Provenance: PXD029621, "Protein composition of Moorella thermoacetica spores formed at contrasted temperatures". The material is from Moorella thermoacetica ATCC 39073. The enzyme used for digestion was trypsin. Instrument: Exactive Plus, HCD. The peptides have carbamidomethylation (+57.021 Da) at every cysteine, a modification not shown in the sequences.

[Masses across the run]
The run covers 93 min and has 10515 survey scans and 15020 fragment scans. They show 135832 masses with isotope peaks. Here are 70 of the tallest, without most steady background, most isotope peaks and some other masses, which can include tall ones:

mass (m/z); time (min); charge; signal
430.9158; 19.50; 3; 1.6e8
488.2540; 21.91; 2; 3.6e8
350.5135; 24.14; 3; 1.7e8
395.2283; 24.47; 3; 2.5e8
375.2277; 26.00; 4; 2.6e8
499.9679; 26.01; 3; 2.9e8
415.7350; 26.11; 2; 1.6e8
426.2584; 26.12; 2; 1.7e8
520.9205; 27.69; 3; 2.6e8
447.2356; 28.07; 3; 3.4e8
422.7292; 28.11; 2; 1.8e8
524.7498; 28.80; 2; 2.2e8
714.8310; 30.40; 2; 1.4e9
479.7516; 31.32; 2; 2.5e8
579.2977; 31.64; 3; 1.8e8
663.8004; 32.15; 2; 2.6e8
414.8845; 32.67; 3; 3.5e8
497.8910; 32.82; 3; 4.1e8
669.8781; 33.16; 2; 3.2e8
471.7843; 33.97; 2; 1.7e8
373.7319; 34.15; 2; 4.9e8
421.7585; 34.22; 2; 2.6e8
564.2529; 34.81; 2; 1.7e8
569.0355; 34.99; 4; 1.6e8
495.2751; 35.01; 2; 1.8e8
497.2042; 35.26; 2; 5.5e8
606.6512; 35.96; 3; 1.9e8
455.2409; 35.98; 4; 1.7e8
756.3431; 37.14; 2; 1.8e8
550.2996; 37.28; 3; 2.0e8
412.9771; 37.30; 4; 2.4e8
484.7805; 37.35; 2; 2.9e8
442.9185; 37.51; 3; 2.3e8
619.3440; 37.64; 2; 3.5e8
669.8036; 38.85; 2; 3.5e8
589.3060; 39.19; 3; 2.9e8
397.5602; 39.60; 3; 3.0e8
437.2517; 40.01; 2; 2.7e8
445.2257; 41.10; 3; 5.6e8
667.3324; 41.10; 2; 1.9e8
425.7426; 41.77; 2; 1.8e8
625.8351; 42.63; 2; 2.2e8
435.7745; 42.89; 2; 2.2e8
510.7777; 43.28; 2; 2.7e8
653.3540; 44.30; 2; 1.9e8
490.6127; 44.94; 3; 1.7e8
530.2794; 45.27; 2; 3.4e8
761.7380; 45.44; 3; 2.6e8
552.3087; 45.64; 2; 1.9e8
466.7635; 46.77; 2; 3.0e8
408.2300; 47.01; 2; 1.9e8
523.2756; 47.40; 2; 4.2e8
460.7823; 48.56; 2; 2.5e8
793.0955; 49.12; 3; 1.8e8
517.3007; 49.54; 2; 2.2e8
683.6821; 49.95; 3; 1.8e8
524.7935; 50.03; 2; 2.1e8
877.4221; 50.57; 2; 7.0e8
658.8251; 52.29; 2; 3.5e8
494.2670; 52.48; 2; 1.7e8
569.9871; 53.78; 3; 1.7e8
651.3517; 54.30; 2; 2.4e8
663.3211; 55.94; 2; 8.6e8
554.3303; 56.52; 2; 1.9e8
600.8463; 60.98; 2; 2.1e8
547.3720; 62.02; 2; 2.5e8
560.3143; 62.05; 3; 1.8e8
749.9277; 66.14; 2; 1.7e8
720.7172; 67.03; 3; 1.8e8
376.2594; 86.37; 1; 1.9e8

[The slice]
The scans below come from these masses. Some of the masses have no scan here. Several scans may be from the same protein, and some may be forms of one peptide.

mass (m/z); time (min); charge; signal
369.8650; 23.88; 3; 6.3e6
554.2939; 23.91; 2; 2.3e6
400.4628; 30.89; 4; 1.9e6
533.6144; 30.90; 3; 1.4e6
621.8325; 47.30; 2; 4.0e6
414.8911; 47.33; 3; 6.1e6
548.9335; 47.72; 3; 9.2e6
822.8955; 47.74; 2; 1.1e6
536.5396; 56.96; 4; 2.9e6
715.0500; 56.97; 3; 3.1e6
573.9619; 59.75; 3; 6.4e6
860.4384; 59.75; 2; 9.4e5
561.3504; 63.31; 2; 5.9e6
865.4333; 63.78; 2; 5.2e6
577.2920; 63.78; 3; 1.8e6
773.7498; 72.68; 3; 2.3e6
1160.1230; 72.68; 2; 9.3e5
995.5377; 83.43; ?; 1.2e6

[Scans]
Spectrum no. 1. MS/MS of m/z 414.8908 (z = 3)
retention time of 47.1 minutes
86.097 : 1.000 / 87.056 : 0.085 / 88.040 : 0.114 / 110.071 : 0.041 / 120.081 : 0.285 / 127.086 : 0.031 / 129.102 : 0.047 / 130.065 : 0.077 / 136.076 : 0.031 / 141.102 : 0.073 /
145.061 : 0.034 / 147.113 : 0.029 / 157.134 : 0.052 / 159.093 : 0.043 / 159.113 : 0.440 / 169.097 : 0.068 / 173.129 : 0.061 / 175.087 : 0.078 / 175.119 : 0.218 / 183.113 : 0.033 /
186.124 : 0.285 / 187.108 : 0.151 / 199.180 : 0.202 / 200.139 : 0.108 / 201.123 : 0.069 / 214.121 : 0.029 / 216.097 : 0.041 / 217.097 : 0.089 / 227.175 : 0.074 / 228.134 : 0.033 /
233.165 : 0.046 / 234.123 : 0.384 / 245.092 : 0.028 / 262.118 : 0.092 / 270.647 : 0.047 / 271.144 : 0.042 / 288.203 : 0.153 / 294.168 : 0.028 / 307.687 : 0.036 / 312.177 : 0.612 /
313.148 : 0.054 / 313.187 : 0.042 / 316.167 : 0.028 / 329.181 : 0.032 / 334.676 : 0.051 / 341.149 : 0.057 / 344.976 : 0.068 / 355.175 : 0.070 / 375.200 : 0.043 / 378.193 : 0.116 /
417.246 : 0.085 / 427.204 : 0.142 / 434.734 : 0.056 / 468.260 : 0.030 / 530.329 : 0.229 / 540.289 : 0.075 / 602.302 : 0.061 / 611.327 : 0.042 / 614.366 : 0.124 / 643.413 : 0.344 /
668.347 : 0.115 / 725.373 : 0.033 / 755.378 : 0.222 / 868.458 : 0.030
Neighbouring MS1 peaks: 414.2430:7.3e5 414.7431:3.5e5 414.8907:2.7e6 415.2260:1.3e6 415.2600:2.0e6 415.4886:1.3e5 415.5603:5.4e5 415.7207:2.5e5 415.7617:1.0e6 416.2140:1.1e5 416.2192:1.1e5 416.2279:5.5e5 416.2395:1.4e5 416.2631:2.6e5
Interpretation: NFILSGAIDHR
Certainty: secure, 99%
Next best: none
Source protein: Hydantoinase/oxoprolinase (Moth_0990, Q2RJT4)
Marked peaks:
- L/I immonium, 86.097
- a1+, 87.056
- D immonium, 88.040
- H immonium, 110.071
- F immonium, 120.081
- int(SG), 145.061
- int(LS-CO), 173.129
- y1+, 175.119
- int(LS-H2O), 183.113
- int(IL-CO), 199.180
- int(LS), 201.123
- int(SGA), 216.097
- int(IL), 227.175
- a2+, 234.123
- b2-NH3+, 245.092
- b2+, 262.118
- y4++, 270.647
- y2-H2O+, 294.168
- y2+, 312.177
- int(LSGA), 329.181
- y6++, 334.676
- b3+, 375.200
- y7++, 378.193
- y3+, 427.204
- y8++, 434.734
- y4+, 540.289
- y5+, 611.327
- y6+, 668.347
- y7+, 755.378
- y8+, 868.458

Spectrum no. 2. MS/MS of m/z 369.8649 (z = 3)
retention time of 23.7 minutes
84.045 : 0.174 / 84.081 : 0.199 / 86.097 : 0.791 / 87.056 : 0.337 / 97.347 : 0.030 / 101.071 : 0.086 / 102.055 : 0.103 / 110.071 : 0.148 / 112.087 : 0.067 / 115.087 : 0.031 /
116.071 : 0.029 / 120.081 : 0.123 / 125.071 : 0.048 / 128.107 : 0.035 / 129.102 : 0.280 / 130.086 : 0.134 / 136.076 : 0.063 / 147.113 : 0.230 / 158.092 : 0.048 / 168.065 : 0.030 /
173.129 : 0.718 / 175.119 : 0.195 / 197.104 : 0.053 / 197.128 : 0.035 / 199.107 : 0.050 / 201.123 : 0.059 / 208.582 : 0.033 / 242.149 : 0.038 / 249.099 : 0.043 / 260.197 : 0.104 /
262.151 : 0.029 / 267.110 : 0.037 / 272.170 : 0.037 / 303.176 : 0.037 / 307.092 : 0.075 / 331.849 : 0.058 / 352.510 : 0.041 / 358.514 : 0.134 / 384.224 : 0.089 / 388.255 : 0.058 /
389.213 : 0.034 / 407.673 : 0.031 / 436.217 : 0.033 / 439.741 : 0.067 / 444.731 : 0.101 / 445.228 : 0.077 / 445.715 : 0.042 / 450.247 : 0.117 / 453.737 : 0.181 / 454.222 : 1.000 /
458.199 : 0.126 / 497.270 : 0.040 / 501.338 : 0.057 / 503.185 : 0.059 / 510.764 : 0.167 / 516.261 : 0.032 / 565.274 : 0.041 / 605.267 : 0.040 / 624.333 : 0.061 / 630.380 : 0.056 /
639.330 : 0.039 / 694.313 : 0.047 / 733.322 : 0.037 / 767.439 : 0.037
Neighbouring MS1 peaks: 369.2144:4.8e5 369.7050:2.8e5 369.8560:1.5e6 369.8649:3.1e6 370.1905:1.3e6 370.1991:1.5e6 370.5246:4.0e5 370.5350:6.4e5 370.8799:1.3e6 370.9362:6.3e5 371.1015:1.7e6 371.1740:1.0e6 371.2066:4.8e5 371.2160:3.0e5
Interpretation: NPEHELQIK
Certainty: secure, 99%
Next best: none
Source protein: Hydantoinase/oxoprolinase (Moth_0990, Q2RJT4)
Marked peaks:
- E-H2O immonium, 84.045
- K-NH3 immonium, 84.081
- L/I immonium, 86.097
- a1+, 87.056
- Q immonium, 101.071
- E immonium, 102.055
- H immonium, 110.071
- y1-H2O+, 129.102
- y1-NH3+, 130.086
- y1+, 147.113
- y2+, 260.197
- y8+++, 331.849
- y6++, 384.224
- y3+, 388.255
- y7-H2O++, 439.741
- y8++, 497.270
- y4+, 501.338
- y5+, 630.380
- y6+, 767.439

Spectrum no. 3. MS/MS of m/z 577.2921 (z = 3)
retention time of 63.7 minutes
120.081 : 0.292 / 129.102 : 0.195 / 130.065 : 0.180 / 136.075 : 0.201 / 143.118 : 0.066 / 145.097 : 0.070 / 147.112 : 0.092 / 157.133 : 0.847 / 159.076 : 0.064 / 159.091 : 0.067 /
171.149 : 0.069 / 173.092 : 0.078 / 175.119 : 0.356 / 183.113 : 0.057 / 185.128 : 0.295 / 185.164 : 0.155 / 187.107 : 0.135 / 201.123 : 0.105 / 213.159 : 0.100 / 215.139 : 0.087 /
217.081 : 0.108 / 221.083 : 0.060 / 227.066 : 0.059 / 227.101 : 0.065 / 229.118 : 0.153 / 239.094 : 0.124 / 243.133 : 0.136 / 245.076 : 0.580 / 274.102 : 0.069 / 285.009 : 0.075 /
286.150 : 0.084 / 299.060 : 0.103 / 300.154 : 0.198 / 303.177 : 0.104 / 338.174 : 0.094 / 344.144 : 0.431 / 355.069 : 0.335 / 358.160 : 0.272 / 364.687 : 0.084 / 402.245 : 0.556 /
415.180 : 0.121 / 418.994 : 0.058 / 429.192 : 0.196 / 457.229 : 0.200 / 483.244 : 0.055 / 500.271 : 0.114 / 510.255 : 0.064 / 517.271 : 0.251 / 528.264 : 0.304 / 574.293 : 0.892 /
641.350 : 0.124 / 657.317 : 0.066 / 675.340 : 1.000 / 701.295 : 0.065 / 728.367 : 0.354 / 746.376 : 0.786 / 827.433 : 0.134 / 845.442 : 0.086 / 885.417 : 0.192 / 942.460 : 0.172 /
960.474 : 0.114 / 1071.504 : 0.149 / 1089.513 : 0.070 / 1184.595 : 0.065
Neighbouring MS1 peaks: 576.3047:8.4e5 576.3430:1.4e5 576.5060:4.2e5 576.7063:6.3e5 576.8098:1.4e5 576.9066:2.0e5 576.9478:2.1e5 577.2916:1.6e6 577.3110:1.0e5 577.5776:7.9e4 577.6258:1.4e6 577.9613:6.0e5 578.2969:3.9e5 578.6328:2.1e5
Interpretation: ALDEVLEDVATGDVQR
Certainty: secure, 99%
Next best: none
Source protein: Hydantoinase/oxoprolinase (Moth_0990, Q2RJT4)
Marked peaks:
- int(AT-CO), 145.097
- a2+, 157.133
- int(TG), 159.076
- int(AT), 173.092
- y1+, 175.119
- b2+, 185.128
- int(VL-CO), 185.164
- int(LD-CO), 201.123
- int(VL), 213.159
- int(LE-CO), 215.139
- int(DE-CO), 217.081
- int(DE-H2O), 227.066
- int(LD), 229.118
- int(LE), 243.133
- int(DE), 245.076
- int(TGD), 274.102
- y2-NH3+, 286.150
- b3+, 300.154
- y2+, 303.177
- y6++, 338.174
- int(DEV), 344.144
- int(LDE), 358.160
- y7-H2O++, 364.687
- y3+, 402.245
- int(EDVA), 415.180
- b4+, 429.192
- int(LDEV), 457.229
- a5+, 500.271
- b5-H2O+, 510.255
- y4+, 517.271
- b5+, 528.264
- y5+, 574.293
- b6+, 641.350
- y6+, 675.340
- y7-H2O+, 728.367
- y7+, 746.376
- y8-H2O+, 827.433
- y8+, 845.442
- b8+, 885.417
- y9-H2O+, 942.460
- y9+, 960.474
- y10-H2O+, 1071.504
- y10+, 1089.513
- y11-H2O+, 1184.595

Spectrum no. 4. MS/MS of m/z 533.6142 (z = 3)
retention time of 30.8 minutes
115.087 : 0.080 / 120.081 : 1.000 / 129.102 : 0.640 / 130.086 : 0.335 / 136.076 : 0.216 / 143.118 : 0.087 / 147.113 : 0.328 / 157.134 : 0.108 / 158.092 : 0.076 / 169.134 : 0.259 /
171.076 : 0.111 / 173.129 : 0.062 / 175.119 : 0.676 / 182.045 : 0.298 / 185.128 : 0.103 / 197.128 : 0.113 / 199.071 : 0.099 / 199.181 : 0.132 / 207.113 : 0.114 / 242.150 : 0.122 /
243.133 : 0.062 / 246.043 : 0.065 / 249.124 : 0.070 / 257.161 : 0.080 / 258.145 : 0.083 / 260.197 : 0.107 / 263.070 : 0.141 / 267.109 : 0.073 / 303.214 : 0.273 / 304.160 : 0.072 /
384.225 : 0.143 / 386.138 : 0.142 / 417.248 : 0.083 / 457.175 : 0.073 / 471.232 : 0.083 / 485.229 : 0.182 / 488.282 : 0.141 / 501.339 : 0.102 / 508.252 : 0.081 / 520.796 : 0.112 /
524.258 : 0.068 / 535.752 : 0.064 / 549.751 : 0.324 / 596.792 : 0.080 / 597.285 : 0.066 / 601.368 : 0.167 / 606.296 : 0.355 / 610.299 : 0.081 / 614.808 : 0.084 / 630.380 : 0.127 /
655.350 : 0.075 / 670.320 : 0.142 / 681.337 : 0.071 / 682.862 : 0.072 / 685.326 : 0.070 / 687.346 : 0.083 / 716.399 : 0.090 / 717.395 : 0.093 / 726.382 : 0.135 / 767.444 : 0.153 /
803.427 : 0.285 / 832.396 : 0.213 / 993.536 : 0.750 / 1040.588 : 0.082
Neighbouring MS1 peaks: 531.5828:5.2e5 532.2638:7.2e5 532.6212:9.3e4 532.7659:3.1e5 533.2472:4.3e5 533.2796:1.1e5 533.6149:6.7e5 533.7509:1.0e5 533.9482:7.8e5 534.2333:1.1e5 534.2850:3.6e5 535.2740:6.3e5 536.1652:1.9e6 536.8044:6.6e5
Against scan 2, this peptide measures about 491.25 Da heavier. Shared peaks include scan 2's y1+, y2+, y4+, y5+, y6+ and y6++.
Interpretation: FSTRNPEHELQIK
Certainty: secure, 99%
Next best: none
Source protein: Hydantoinase/oxoprolinase (Moth_0990, Q2RJT4)
Marked peaks:
- F immonium, 120.081
- y1-H2O+, 129.102
- y1-NH3+, 130.086
- y1+, 147.113
- a2+, 207.113
- int(LQ), 242.150
- int(EL), 243.133
- y2+, 260.197
- int(EH), 267.109
- y6++, 384.225
- b8++, 485.229
- y4+, 501.339
- int(HELQ), 508.252
- b9++, 549.751
- b10-H2O++, 597.285
- b5+, 606.296
- y5+, 630.380
- b11++, 670.320
- y11++, 682.862
- y12++, 726.382
- y6+, 767.444
- b7+, 832.396
- y8+, 993.536

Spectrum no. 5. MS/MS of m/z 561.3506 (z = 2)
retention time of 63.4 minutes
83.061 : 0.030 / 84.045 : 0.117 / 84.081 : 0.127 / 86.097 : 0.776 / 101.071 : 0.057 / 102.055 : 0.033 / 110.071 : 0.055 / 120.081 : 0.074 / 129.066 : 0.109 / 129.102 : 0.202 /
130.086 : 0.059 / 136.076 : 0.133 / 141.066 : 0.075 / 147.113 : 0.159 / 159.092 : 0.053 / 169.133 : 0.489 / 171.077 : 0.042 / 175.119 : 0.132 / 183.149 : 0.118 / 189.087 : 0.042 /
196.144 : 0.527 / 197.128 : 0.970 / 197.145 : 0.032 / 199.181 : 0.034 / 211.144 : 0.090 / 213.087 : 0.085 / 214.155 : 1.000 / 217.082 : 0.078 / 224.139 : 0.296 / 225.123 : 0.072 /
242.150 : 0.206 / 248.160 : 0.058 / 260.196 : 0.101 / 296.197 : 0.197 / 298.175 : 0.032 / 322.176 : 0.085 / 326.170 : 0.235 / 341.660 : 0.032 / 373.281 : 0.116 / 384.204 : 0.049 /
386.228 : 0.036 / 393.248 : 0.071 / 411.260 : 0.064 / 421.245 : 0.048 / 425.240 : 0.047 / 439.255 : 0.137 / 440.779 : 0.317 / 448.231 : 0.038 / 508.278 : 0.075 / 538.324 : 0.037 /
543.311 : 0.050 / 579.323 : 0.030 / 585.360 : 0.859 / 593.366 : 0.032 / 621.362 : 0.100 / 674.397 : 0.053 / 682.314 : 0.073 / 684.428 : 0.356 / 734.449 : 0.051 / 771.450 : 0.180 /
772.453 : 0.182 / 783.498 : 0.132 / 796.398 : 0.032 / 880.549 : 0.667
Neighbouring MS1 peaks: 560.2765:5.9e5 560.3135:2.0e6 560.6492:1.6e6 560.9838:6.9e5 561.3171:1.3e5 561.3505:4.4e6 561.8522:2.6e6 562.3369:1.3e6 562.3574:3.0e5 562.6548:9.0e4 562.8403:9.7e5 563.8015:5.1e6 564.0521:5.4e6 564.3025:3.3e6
Interpretation: QLPVVPDILK
Certainty: secure, 99%
Next best: none
Source protein: Hydantoinase/oxoprolinase (Moth_0990, Q2RJT4)
Marked peaks:
- Q-NH3 immonium, 84.045
- K-NH3 immonium, 84.081
- L/I immonium, 86.097
- a1+, 101.071
- y1-H2O+, 129.102
- y1-NH3+, 130.086
- y1+, 147.113
- int(PV-CO), 169.133
- int(LP-CO), 183.149
- int(PV), 197.128
- int(LP), 211.144
- int(PD), 213.087
- a2+, 214.155
- b2-H2O+, 224.139
- b2-NH3+, 225.123
- b2+, 242.150
- y2+, 260.196
- int(PVV), 296.197
- b3-NH3+, 322.176
- int(PDI), 326.170
- y3+, 373.281
- int(PVVP), 393.248
- b4-NH3+, 421.245
- int(VPDI), 425.240
- int(PDIL), 439.255
- y8++, 440.779
- int(PVVPD), 508.278
- y5+, 585.360
- int(PVVPDI), 621.362
- y6+, 684.428
- y7+, 783.498
- y8+, 880.549

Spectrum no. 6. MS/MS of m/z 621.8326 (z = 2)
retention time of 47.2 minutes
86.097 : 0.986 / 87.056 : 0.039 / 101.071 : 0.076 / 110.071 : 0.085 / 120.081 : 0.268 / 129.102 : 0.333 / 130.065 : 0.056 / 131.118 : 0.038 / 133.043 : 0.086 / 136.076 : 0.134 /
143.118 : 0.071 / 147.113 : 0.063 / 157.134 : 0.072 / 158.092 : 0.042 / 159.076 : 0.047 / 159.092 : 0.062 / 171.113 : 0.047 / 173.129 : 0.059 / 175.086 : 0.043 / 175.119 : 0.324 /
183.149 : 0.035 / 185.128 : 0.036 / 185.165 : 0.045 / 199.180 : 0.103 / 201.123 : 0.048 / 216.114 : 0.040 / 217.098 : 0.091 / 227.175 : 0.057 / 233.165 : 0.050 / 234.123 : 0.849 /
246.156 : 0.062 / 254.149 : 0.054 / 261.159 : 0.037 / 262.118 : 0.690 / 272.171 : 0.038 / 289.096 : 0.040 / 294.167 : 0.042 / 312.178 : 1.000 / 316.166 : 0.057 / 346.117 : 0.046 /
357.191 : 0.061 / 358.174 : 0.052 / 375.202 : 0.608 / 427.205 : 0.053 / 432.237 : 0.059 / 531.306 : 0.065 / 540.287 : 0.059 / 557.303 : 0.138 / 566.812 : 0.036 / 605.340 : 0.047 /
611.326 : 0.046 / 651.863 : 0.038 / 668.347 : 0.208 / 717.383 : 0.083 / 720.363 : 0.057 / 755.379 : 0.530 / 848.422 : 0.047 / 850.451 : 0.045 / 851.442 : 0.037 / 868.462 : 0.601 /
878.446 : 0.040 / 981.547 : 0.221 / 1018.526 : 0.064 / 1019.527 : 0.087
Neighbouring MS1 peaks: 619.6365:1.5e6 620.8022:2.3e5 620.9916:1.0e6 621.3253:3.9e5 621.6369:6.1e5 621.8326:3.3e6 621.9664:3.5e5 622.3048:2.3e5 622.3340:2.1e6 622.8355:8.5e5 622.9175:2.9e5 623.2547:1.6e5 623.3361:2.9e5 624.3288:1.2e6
The same neutral mass as scan 1, at another charge and at about the same time. Shared peaks include that scan's y1+, y2+, y3+, y4+, y5+, y6+, y7+ and y8+.
Interpretation: NFILSGAIDHR
Certainty: secure, 99%
Next best: none
Source protein: Hydantoinase/oxoprolinase (Moth_0990, Q2RJT4)
Marked peaks:
- L/I immonium, 86.097
- a1+, 87.056
- H immonium, 110.071
- F immonium, 120.081
- int(AI-CO), 157.134
- y1-NH3+, 158.092
- int(LS-CO), 173.129
- y1+, 175.119
- int(AI), 185.128
- int(IL-CO), 199.180
- int(LS), 201.123
- int(IL), 227.175
- int(FI-CO), 233.165
- a2+, 234.123
- int(FI), 261.159
- b2+, 262.118
- y2-H2O+, 294.167
- y2+, 312.178
- b3-H2O+, 357.191
- b3-NH3+, 358.174
- b3+, 375.202
- y3+, 427.205
- y4+, 540.287
- b5-H2O+, 557.303
- y5+, 611.326
- y6+, 668.347
- y7+, 755.379
- y8-H2O+, 850.451
- y8-NH3+, 851.442
- y8+, 868.462
- y9+, 981.547
Another precursor seems to contribute: ASLCQGLIGLQDTSNKR [z=3] - b2+ 159.076, y5+ 605.340, y6+ 720.363, y7+ 848.422, y9+ 1018.526

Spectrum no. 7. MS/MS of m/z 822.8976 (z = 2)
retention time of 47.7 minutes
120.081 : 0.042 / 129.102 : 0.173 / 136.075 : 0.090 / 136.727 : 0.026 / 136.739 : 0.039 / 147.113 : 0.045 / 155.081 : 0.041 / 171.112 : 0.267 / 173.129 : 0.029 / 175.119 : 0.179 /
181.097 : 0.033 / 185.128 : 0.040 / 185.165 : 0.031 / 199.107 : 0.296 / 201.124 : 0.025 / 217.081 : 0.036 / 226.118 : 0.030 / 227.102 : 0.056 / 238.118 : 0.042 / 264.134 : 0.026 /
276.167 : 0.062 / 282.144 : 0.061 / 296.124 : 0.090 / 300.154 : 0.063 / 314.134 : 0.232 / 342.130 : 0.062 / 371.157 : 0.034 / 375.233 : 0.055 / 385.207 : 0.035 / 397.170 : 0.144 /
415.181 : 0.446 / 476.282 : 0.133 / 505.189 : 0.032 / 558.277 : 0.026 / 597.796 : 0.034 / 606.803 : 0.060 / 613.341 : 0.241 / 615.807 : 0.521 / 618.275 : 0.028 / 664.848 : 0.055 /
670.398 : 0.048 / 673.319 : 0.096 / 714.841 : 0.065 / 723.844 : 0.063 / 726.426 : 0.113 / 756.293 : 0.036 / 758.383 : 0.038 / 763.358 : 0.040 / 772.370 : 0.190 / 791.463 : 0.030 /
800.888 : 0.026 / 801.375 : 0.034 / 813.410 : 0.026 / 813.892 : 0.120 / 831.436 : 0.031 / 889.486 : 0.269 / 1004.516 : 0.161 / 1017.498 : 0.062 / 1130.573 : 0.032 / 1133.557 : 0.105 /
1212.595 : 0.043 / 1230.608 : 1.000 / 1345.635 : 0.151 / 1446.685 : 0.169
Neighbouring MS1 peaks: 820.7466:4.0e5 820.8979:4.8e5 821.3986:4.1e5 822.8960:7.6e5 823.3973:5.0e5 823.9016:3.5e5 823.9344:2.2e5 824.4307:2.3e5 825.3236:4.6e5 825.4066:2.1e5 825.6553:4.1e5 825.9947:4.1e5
Interpretation: TPTDPEDYLHTVTR
Certainty: secure, 99%
Next best: none
Source protein: Hydantoinase/oxoprolinase (Moth_0990, Q2RJT4)
Marked peaks:
- Y immonium, 136.075
- a2+, 171.112
- int(TV-CO), 173.129
- y1+, 175.119
- b2-H2O+, 181.097
- b2+, 199.107
- int(TV), 201.124
- int(TD), 217.081
- int(PE), 227.102
- y2+, 276.167
- b3-H2O+, 282.144
- int(PTD-H2O), 296.124
- b3+, 300.154
- int(PTD), 314.134
- int(DPE), 342.130
- y3+, 375.233
- b4-H2O+, 397.170
- b4+, 415.181
- y4+, 476.282
- int(PEDY), 505.189
- y9-H2O++, 558.277
- y10-H2O++, 606.803
- y5+, 613.341
- y10++, 615.807
- int(PEDYL), 618.275
- y11++, 673.319
- y12-H2O++, 714.841
- y12++, 723.844
- y6+, 726.426
- y13++, 772.370
- prec-H2O++, 813.892
- y7+, 889.486
- y8+, 1004.516
- y9+, 1133.557
- y10-H2O+, 1212.595
- y10+, 1230.608
- y11+, 1345.635
- y12+, 1446.685

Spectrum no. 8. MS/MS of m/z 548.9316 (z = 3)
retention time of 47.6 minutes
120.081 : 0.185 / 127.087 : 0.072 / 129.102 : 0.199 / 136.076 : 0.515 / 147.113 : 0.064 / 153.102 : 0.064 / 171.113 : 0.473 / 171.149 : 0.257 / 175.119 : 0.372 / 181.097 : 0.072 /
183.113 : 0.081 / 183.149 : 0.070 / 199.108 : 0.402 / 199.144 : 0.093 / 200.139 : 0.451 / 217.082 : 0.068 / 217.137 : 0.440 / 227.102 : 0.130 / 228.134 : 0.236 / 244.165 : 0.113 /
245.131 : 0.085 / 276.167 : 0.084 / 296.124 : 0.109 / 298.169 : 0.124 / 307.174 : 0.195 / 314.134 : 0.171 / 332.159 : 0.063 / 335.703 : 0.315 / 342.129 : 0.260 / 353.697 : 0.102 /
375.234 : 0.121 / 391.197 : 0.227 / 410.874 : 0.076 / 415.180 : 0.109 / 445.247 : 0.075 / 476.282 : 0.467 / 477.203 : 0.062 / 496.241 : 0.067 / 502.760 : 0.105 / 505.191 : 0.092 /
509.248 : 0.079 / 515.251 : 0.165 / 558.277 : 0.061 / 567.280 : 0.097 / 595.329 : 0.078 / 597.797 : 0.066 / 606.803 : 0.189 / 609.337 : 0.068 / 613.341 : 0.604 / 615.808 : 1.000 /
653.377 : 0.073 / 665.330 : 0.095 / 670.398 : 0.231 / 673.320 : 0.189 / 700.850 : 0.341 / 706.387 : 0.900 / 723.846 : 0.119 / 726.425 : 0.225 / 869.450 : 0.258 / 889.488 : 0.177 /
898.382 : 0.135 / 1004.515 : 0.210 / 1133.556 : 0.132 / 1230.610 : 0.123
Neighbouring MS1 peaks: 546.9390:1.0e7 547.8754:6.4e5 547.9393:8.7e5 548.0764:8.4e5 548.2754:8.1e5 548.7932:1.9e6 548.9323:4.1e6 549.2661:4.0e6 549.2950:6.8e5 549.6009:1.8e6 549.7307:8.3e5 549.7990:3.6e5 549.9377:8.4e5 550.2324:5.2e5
Same neutral mass as scan 7, at another charge and at about the same time. Shared peaks include that scan's y6+, y7+, y8+, y9+, y10+, y10++, y11++ and y12++.
Interpretation: TPTDPEDYLHTVTR
Certainty: secure, 99%
Next best: none
Source protein: Hydantoinase/oxoprolinase (Moth_0990, Q2RJT4)
Marked peaks:
- Y immonium, 136.076
- a2+, 171.113
- y1+, 175.119
- b2-H2O+, 181.097
- b2+, 199.108
- int(TD), 217.082
- int(PE), 227.102
- y2+, 276.167
- int(PTD-H2O), 296.124
- y5-H2O++, 298.169
- y5++, 307.174
- int(PTD), 314.134
- int(DPE), 342.129
- y3+, 375.234
- b4+, 415.180
- y7++, 445.247
- y4+, 476.282
- y8++, 502.760
- int(PEDY), 505.191
- y13+++, 515.251
- y9-H2O++, 558.277
- y9++, 567.280
- y5-H2O+, 595.329
- y10-H2O++, 606.803
- y5+, 613.341
- y10++, 615.808
- y11++, 673.320
- y12++, 723.846
- y6+, 726.425
- y7+, 889.488
- y8+, 1004.515
- y9+, 1133.556
- y10+, 1230.610

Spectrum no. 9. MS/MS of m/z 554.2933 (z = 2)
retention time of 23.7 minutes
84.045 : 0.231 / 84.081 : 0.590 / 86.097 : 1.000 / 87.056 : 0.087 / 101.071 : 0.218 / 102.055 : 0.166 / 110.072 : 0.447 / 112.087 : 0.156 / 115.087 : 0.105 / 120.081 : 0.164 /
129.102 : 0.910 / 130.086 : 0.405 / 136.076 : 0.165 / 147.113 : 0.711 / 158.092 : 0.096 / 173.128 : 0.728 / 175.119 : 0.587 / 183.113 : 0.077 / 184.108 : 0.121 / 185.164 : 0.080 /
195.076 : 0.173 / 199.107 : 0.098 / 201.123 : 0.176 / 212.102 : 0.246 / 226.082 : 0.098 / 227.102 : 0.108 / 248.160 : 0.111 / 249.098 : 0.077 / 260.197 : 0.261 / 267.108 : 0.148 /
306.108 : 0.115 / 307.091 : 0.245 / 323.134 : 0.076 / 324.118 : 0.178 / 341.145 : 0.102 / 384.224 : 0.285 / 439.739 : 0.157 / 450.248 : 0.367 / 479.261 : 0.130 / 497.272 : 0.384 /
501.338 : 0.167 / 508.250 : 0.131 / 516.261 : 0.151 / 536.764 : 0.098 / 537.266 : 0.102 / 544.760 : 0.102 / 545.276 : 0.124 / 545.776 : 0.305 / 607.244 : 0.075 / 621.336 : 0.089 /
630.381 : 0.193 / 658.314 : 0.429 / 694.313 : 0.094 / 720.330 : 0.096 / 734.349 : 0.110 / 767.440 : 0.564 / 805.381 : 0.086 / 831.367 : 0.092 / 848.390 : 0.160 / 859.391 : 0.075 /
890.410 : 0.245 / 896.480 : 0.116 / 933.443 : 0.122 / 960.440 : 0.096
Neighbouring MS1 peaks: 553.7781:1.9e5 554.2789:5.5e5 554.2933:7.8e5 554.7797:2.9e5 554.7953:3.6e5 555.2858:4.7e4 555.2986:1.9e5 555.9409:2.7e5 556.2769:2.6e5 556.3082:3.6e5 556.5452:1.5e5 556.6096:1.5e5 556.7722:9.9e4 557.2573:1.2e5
The same neutral mass as scan 2, at another charge and at about the same time. Shared peaks include that scan's y1+, y2+, y4+, y5+, y6+, y6++ and y8++.
Interpretation: NPEHELQIK
Certainty: secure, 99%
Next best: none
Source protein: Hydantoinase/oxoprolinase (Moth_0990, Q2RJT4)
Marked peaks:
- E-H2O immonium, 84.045
- K-NH3 immonium, 84.081
- L/I immonium, 86.097
- a1+, 87.056
- Q immonium, 101.071
- E immonium, 102.055
- H immonium, 110.072
- y1-H2O+, 129.102
- y1-NH3+, 130.086
- y1+, 147.113
- a2+, 184.108
- b2-NH3+, 195.076
- int(PE-CO), 199.107
- b2+, 212.102
- int(PE), 227.102
- int(EH-H2O), 249.098
- y2+, 260.197
- int(EH), 267.108
- b3-H2O+, 323.134
- b3-NH3+, 324.118
- b3+, 341.145
- y6++, 384.224
- y7-H2O++, 439.739
- y8++, 497.272
- y4+, 501.338
- int(HELQ), 508.250
- prec-NH3++, 545.776
- b5+, 607.244
- y5+, 630.381
- b6+, 720.330
- int(PEHELQ), 734.349
- y6+, 767.440
- b7-NH3+, 831.367
- b7+, 848.390
- y7+, 896.480

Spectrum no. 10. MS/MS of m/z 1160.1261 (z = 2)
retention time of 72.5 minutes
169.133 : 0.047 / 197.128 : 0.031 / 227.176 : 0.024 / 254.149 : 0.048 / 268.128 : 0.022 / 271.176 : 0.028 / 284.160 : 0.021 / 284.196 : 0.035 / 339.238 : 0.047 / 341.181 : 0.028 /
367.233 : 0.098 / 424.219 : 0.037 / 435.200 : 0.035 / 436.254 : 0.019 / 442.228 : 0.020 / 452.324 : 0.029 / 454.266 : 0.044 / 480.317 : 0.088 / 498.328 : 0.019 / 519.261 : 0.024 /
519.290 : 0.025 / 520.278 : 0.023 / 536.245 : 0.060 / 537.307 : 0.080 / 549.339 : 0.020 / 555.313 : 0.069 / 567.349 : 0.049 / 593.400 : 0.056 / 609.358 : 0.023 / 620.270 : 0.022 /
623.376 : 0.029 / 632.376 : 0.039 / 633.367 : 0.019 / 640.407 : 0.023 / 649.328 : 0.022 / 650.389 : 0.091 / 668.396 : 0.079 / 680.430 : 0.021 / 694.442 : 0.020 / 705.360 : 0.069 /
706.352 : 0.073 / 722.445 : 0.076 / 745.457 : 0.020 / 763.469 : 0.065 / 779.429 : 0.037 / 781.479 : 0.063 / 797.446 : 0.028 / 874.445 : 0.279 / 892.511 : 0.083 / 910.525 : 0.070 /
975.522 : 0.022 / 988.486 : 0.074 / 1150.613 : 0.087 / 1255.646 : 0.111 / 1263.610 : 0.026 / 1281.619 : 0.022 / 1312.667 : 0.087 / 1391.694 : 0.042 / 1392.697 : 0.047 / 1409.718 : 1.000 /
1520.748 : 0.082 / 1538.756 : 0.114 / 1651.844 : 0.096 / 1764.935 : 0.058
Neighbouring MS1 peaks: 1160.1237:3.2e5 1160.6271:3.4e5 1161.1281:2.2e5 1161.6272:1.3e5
Interpretation: TSPVGLLLEPGPGLNPAGLTCGAK
Certainty: secure, 99%
Next best: none
Source protein: Hydantoinase/oxoprolinase (Moth_0990, Q2RJT4)
Marked peaks:
- int(PV-CO), 169.133
- int(PV), 197.128
- int(LL), 227.176
- int(PVG), 254.149
- b3-H2O+, 268.128
- int(SPV), 284.160
- int(GLL), 284.196
- int(SPVG), 341.181
- int(PVGL), 367.233
- b5-H2O+, 424.219
- y4+, 435.200
- b5+, 442.228
- int(PVGLL), 480.317
- y5+, 536.245
- b6-H2O+, 537.307
- b6+, 555.313
- int(PVGLLL), 593.400
- y6+, 649.328
- b7-H2O+, 650.389
- b7+, 668.396
- y15++, 705.360
- y7+, 706.352
- b8-H2O+, 763.469
- b8+, 781.479
- y9+, 874.445
- b9-H2O+, 892.511
- b9+, 910.525
- y10+, 988.486
- y13+, 1255.646
- y14+, 1312.667
- y15-H2O+, 1391.694
- y15-NH3+, 1392.697
- y15+, 1409.718
- y16-H2O+, 1520.748
- y16+, 1538.756
- y17+, 1651.844
- y18+, 1764.935

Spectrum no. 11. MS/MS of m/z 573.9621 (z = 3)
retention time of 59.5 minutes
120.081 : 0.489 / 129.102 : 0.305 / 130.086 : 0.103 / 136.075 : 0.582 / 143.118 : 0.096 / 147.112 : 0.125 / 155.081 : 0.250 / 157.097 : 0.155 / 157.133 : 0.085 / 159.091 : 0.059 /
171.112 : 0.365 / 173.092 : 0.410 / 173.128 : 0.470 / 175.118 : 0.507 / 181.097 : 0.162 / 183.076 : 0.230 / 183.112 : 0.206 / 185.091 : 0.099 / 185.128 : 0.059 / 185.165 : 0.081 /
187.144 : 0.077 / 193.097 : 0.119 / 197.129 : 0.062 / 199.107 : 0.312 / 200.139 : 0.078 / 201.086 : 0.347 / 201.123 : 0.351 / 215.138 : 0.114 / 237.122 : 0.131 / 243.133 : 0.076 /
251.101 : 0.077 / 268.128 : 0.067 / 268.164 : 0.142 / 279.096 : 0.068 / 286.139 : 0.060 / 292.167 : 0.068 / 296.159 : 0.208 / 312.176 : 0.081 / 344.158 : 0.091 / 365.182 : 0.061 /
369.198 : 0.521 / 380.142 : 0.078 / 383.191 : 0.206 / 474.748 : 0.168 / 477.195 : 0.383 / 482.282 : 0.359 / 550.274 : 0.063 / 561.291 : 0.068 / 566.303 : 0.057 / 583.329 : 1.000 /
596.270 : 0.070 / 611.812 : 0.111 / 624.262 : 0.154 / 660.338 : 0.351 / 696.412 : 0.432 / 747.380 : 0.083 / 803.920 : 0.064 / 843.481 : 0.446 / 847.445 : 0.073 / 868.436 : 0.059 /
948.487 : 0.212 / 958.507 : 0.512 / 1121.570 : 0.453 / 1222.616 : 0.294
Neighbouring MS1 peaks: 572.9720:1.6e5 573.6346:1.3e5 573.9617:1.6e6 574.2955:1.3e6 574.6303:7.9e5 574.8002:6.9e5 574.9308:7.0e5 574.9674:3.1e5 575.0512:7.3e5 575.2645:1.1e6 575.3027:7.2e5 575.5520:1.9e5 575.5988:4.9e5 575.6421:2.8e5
Interpretation: EALSPTYDFITLGHR
Certainty: secure, 99%
Next best: none
Source protein: Hydantoinase/oxoprolinase (Moth_0990, Q2RJT4)
Marked peaks:
- F immonium, 120.081
- Y immonium, 136.075
- int(LG-CO), 143.118
- int(SP-CO), 157.097
- int(AL-CO), 157.133
- int(LG), 171.112
- a2+, 173.092
- int(LS-CO), 173.128
- y1+, 175.118
- int(PT-H2O), 181.097
- b2-H2O+, 183.076
- int(LS-H2O), 183.112
- int(SP), 185.091
- int(AL), 185.128
- int(IT-CO), 187.144
- int(IT-H2O), 197.129
- int(PT), 199.107
- b2+, 201.086
- int(LS), 201.123
- int(IT), 215.138
- int(YD-CO), 251.101
- int(SPT-H2O), 268.128
- int(YD), 279.096
- int(SPT), 286.139
- y5++, 292.167
- b3-H2O+, 296.159
- y2+, 312.176
- y3+, 369.198
- int(TYD), 380.142
- b4-H2O+, 383.191
- int(PTYD), 477.195
- y4+, 482.282
- y9++, 561.291
- y5-NH3+, 566.303
- y5+, 583.329
- y10++, 611.812
- int(PTYDF), 624.262
- y11++, 660.338
- y6+, 696.412
- y7+, 843.481
- y8+, 958.507
- y9+, 1121.570
- y10+, 1222.616

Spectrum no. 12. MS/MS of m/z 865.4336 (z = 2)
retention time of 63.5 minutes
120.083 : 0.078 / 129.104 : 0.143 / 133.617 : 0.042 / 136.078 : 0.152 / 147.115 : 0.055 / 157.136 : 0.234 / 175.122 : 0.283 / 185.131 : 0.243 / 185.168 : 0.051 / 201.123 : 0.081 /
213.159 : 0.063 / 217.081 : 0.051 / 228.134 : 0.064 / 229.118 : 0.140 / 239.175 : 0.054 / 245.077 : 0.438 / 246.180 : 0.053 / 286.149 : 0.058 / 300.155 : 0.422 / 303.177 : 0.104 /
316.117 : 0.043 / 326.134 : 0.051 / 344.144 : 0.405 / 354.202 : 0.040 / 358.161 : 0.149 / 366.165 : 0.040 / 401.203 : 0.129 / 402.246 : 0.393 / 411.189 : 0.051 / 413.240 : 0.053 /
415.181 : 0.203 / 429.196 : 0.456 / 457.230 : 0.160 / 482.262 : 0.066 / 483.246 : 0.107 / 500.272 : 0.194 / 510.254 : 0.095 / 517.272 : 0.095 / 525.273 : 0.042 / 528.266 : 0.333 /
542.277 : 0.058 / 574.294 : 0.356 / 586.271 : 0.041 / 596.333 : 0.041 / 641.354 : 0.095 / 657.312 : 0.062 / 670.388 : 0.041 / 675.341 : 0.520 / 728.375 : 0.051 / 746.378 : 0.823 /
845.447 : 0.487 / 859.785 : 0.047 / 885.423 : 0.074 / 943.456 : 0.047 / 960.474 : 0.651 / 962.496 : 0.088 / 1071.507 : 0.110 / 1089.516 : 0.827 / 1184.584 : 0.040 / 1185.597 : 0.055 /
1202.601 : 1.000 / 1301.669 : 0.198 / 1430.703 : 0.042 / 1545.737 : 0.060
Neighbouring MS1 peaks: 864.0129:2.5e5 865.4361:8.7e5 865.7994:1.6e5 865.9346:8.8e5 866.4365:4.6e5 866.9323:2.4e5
The same neutral mass as scan 3, at another charge and at about the same time. Shared peaks include that scan's y3+, y4+, y5+, y6+, y7+, y8+, y9+ and y10+.
Interpretation: ALDEVLEDVATGDVQR
Certainty: secure, 99%
Next best: none
Source protein: Hydantoinase/oxoprolinase (Moth_0990, Q2RJT4)
Marked peaks:
- a2+, 157.136
- int(LD-CO), 201.123
- int(VL), 213.159
- int(DE-CO), 217.081
- int(VQ), 228.134
- int(LD), 229.118
- int(DE), 245.077
- y2-NH3+, 286.149
- b3+, 300.155
- y2+, 303.177
- int(DEV-H2O), 326.134
- int(DEV), 344.144
- int(LDE), 358.161
- a4+, 401.203
- y3+, 402.246
- b4-H2O+, 411.189
- int(EDVA), 415.181
- b4+, 429.196
- int(LDEV), 457.230
- a5+, 500.272
- b5-H2O+, 510.254
- y4+, 517.272
- b5+, 528.266
- y5+, 574.294
- b6+, 641.354
- y6+, 675.341
- y7+, 746.378
- y8+, 845.447
- b8+, 885.423
- y9-NH3+, 943.456
- y9+, 960.474
- y10-H2O+, 1071.507
- y10+, 1089.516
- y11-H2O+, 1184.584
- y11-H2O+ iso1, 1185.597
- y11+, 1202.601
- y12+, 1301.669
- y13+, 1430.703
- y14+, 1545.737

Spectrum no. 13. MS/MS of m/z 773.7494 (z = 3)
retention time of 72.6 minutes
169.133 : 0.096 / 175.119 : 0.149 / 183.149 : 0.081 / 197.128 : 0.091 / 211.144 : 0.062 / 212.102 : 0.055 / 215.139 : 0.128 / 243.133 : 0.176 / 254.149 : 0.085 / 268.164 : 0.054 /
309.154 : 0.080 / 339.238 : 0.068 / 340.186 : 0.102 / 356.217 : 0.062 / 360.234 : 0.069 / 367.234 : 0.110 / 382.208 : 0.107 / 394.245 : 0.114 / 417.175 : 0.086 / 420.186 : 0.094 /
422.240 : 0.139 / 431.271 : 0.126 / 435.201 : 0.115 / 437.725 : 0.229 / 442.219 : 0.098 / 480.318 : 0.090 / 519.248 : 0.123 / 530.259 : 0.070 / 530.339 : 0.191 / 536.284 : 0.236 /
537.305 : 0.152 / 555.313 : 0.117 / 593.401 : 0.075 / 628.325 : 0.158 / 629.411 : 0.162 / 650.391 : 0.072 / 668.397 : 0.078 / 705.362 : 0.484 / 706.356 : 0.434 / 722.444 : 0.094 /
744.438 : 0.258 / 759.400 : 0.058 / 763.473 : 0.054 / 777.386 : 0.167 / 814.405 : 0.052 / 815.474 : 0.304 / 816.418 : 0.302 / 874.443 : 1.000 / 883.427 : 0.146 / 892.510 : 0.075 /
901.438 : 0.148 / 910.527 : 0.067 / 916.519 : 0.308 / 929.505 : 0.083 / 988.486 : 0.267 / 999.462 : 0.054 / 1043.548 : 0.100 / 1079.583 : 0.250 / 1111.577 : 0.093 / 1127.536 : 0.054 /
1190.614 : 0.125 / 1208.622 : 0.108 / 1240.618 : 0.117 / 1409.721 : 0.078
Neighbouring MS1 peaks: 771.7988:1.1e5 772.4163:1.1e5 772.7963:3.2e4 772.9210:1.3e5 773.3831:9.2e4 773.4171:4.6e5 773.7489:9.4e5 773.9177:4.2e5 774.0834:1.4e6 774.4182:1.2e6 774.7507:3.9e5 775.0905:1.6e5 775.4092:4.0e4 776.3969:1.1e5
The same neutral mass as scan 10, in a different charge state and at about the same time. Shared peaks include that scan's b7+, b9+, y4+, y7+, y9+, y10+, y15+ and y15++.
Interpretation: TSPVGLLLEPGPGLNPAGLTCGAK
Certainty: probable, 90%
Next best: none
Source protein: Hydantoinase/oxoprolinase (Moth_0990, Q2RJT4)
Marked peaks:
- int(GPG), 212.102
- int(PVG), 254.149
- int(PGL), 268.164
- int(PGPG), 309.154
- int(LEP), 340.186
- int(LLE), 356.217
- int(PVGL), 367.234
- int(PGLN), 382.208
- int(PGPGL), 422.240
- y4+, 435.201
- y9++, 437.725
- int(PVGLL), 480.318
- int(PGPGLN), 536.284
- b6-H2O+, 537.305
- b6+, 555.313
- int(PVGLLL), 593.401
- y13++, 628.325
- b7-H2O+, 650.391
- b7+, 668.397
- y15++, 705.362
- y7+, 706.356
- b8-H2O+, 763.473
- y8+, 777.386
- y9+, 874.443
- b9-H2O+, 892.510
- b9+, 910.527
- y10+, 988.486
- y15+, 1409.721

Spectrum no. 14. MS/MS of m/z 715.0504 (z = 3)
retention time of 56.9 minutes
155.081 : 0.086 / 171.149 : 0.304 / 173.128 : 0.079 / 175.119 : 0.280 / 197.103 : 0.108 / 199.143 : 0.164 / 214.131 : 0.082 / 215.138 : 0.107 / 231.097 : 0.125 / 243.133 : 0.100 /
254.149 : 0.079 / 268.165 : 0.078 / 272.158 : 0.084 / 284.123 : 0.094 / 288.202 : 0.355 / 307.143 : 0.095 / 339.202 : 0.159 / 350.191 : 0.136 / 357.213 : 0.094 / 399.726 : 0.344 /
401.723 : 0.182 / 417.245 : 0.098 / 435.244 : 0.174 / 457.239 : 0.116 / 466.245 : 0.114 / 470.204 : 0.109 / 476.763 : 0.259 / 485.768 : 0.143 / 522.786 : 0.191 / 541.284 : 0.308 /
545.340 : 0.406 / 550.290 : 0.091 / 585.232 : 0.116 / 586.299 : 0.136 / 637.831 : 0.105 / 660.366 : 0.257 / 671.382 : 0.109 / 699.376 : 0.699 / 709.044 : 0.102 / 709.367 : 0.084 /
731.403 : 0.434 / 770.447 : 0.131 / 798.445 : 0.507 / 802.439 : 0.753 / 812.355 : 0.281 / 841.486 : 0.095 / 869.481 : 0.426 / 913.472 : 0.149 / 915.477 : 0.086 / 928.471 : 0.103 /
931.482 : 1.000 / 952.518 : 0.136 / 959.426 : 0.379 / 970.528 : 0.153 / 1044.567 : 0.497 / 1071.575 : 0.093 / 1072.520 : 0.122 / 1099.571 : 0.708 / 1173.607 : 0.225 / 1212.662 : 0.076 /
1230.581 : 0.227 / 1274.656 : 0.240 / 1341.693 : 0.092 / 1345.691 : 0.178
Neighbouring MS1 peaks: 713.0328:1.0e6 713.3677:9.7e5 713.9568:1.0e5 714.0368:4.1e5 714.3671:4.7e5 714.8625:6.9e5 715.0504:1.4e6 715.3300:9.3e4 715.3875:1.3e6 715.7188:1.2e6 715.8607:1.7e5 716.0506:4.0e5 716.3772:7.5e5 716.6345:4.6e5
Interpretation: GRPTSSLVATEIEAADKELR
Certainty: secure, 99%
Next best: none
Source protein: Hydantoinase/oxoprolinase (Moth_0990, Q2RJT4)
Marked peaks:
- y1+, 175.119
- b2-NH3+, 197.103
- b2+, 214.131
- int(EI-CO), 215.138
- int(TE), 231.097
- int(EI), 243.133
- int(VAT-H2O), 254.149
- int(VAT), 272.158
- y2+, 288.202
- b7++, 350.191
- b8++, 399.726
- y7++, 401.723
- y3+, 417.245
- b9++, 435.244
- y8-H2O++, 457.239
- y8++, 466.245
- b10-H2O++, 476.763
- b10++, 485.768
- y9++, 522.786
- b11-H2O++, 541.284
- y4+, 545.340
- b11++, 550.290
- b6+, 586.299
- y11++, 637.831
- y5+, 660.366
- a7+, 671.382
- b7+, 699.376
- prec-H2O+++, 709.044
- prec-NH3+++, 709.367
- y6+, 731.403
- a8+, 770.447
- b8+, 798.445
- y7+, 802.439
- a9+, 841.486
- b9+, 869.481
- y8-H2O+, 913.472
- b18++, 928.471
- y8+, 931.482
- b10-H2O+, 952.518
- b10+, 970.528
- y9+, 1044.567
- a11+, 1071.575
- b11+, 1099.571
- y10+, 1173.607
- b12+, 1212.662
- y11+, 1274.656
- b13+, 1341.693
- y12+, 1345.691
Another precursor seems to contribute: VVSAIFGAVDYCK [z=2] - b2+ 199.143, y2+ 307.143, b4+ 357.213, y3+ 470.204, y4+ 585.232, y7+ 812.355, y8+ 959.426, y11+ 1230.581

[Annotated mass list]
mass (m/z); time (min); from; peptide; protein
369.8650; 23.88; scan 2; NPEHELQIK; Hydantoinase/oxoprolinase (Q2RJT4)
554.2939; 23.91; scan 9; NPEHELQIK; Hydantoinase/oxoprolinase (Q2RJT4)
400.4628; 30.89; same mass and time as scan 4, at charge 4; FSTRNPEHELQIK; Hydantoinase/oxoprolinase (Q2RJT4)
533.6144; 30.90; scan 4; FSTRNPEHELQIK; Hydantoinase/oxoprolinase (Q2RJT4)
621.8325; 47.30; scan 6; NFILSGAIDHR; Hydantoinase/oxoprolinase (Q2RJT4)
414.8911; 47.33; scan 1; NFILSGAIDHR; Hydantoinase/oxoprolinase (Q2RJT4)
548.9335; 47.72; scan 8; TPTDPEDYLHTVTR; Hydantoinase/oxoprolinase (Q2RJT4)
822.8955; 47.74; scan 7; TPTDPEDYLHTVTR; Hydantoinase/oxoprolinase (Q2RJT4)
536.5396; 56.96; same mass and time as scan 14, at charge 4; GRPTSSLVATEIEAADKELR; Hydantoinase/oxoprolinase (Q2RJT4)
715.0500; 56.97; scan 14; GRPTSSLVATEIEAADKELR; Hydantoinase/oxoprolinase (Q2RJT4)
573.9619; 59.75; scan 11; EALSPTYDFITLGHR; Hydantoinase/oxoprolinase (Q2RJT4)
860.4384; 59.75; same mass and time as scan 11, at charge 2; EALSPTYDFITLGHR; Hydantoinase/oxoprolinase (Q2RJT4)
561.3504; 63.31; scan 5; QLPVVPDILK; Hydantoinase/oxoprolinase (Q2RJT4)
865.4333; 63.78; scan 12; ALDEVLEDVATGDVQR; Hydantoinase/oxoprolinase (Q2RJT4)
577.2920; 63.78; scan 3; ALDEVLEDVATGDVQR; Hydantoinase/oxoprolinase (Q2RJT4)
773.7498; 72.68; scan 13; TSPVGLLLEPGPGLNPAGLTCGAK; Hydantoinase/oxoprolinase (Q2RJT4)
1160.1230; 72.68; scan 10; TSPVGLLLEPGPGLNPAGLTCGAK; Hydantoinase/oxoprolinase (Q2RJT4)
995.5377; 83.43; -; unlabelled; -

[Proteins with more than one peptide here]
- Scans 1, 2, 3, 4, 5, 6, 7, 8, 9, 10, 11, 12, 13 and 14: 9 peptides of Hydantoinase/oxoprolinase (Moth_0990, Q2RJT4). These scans cover residues 28-57, 74-128, 141-168 and 207-216 of its 557 residues.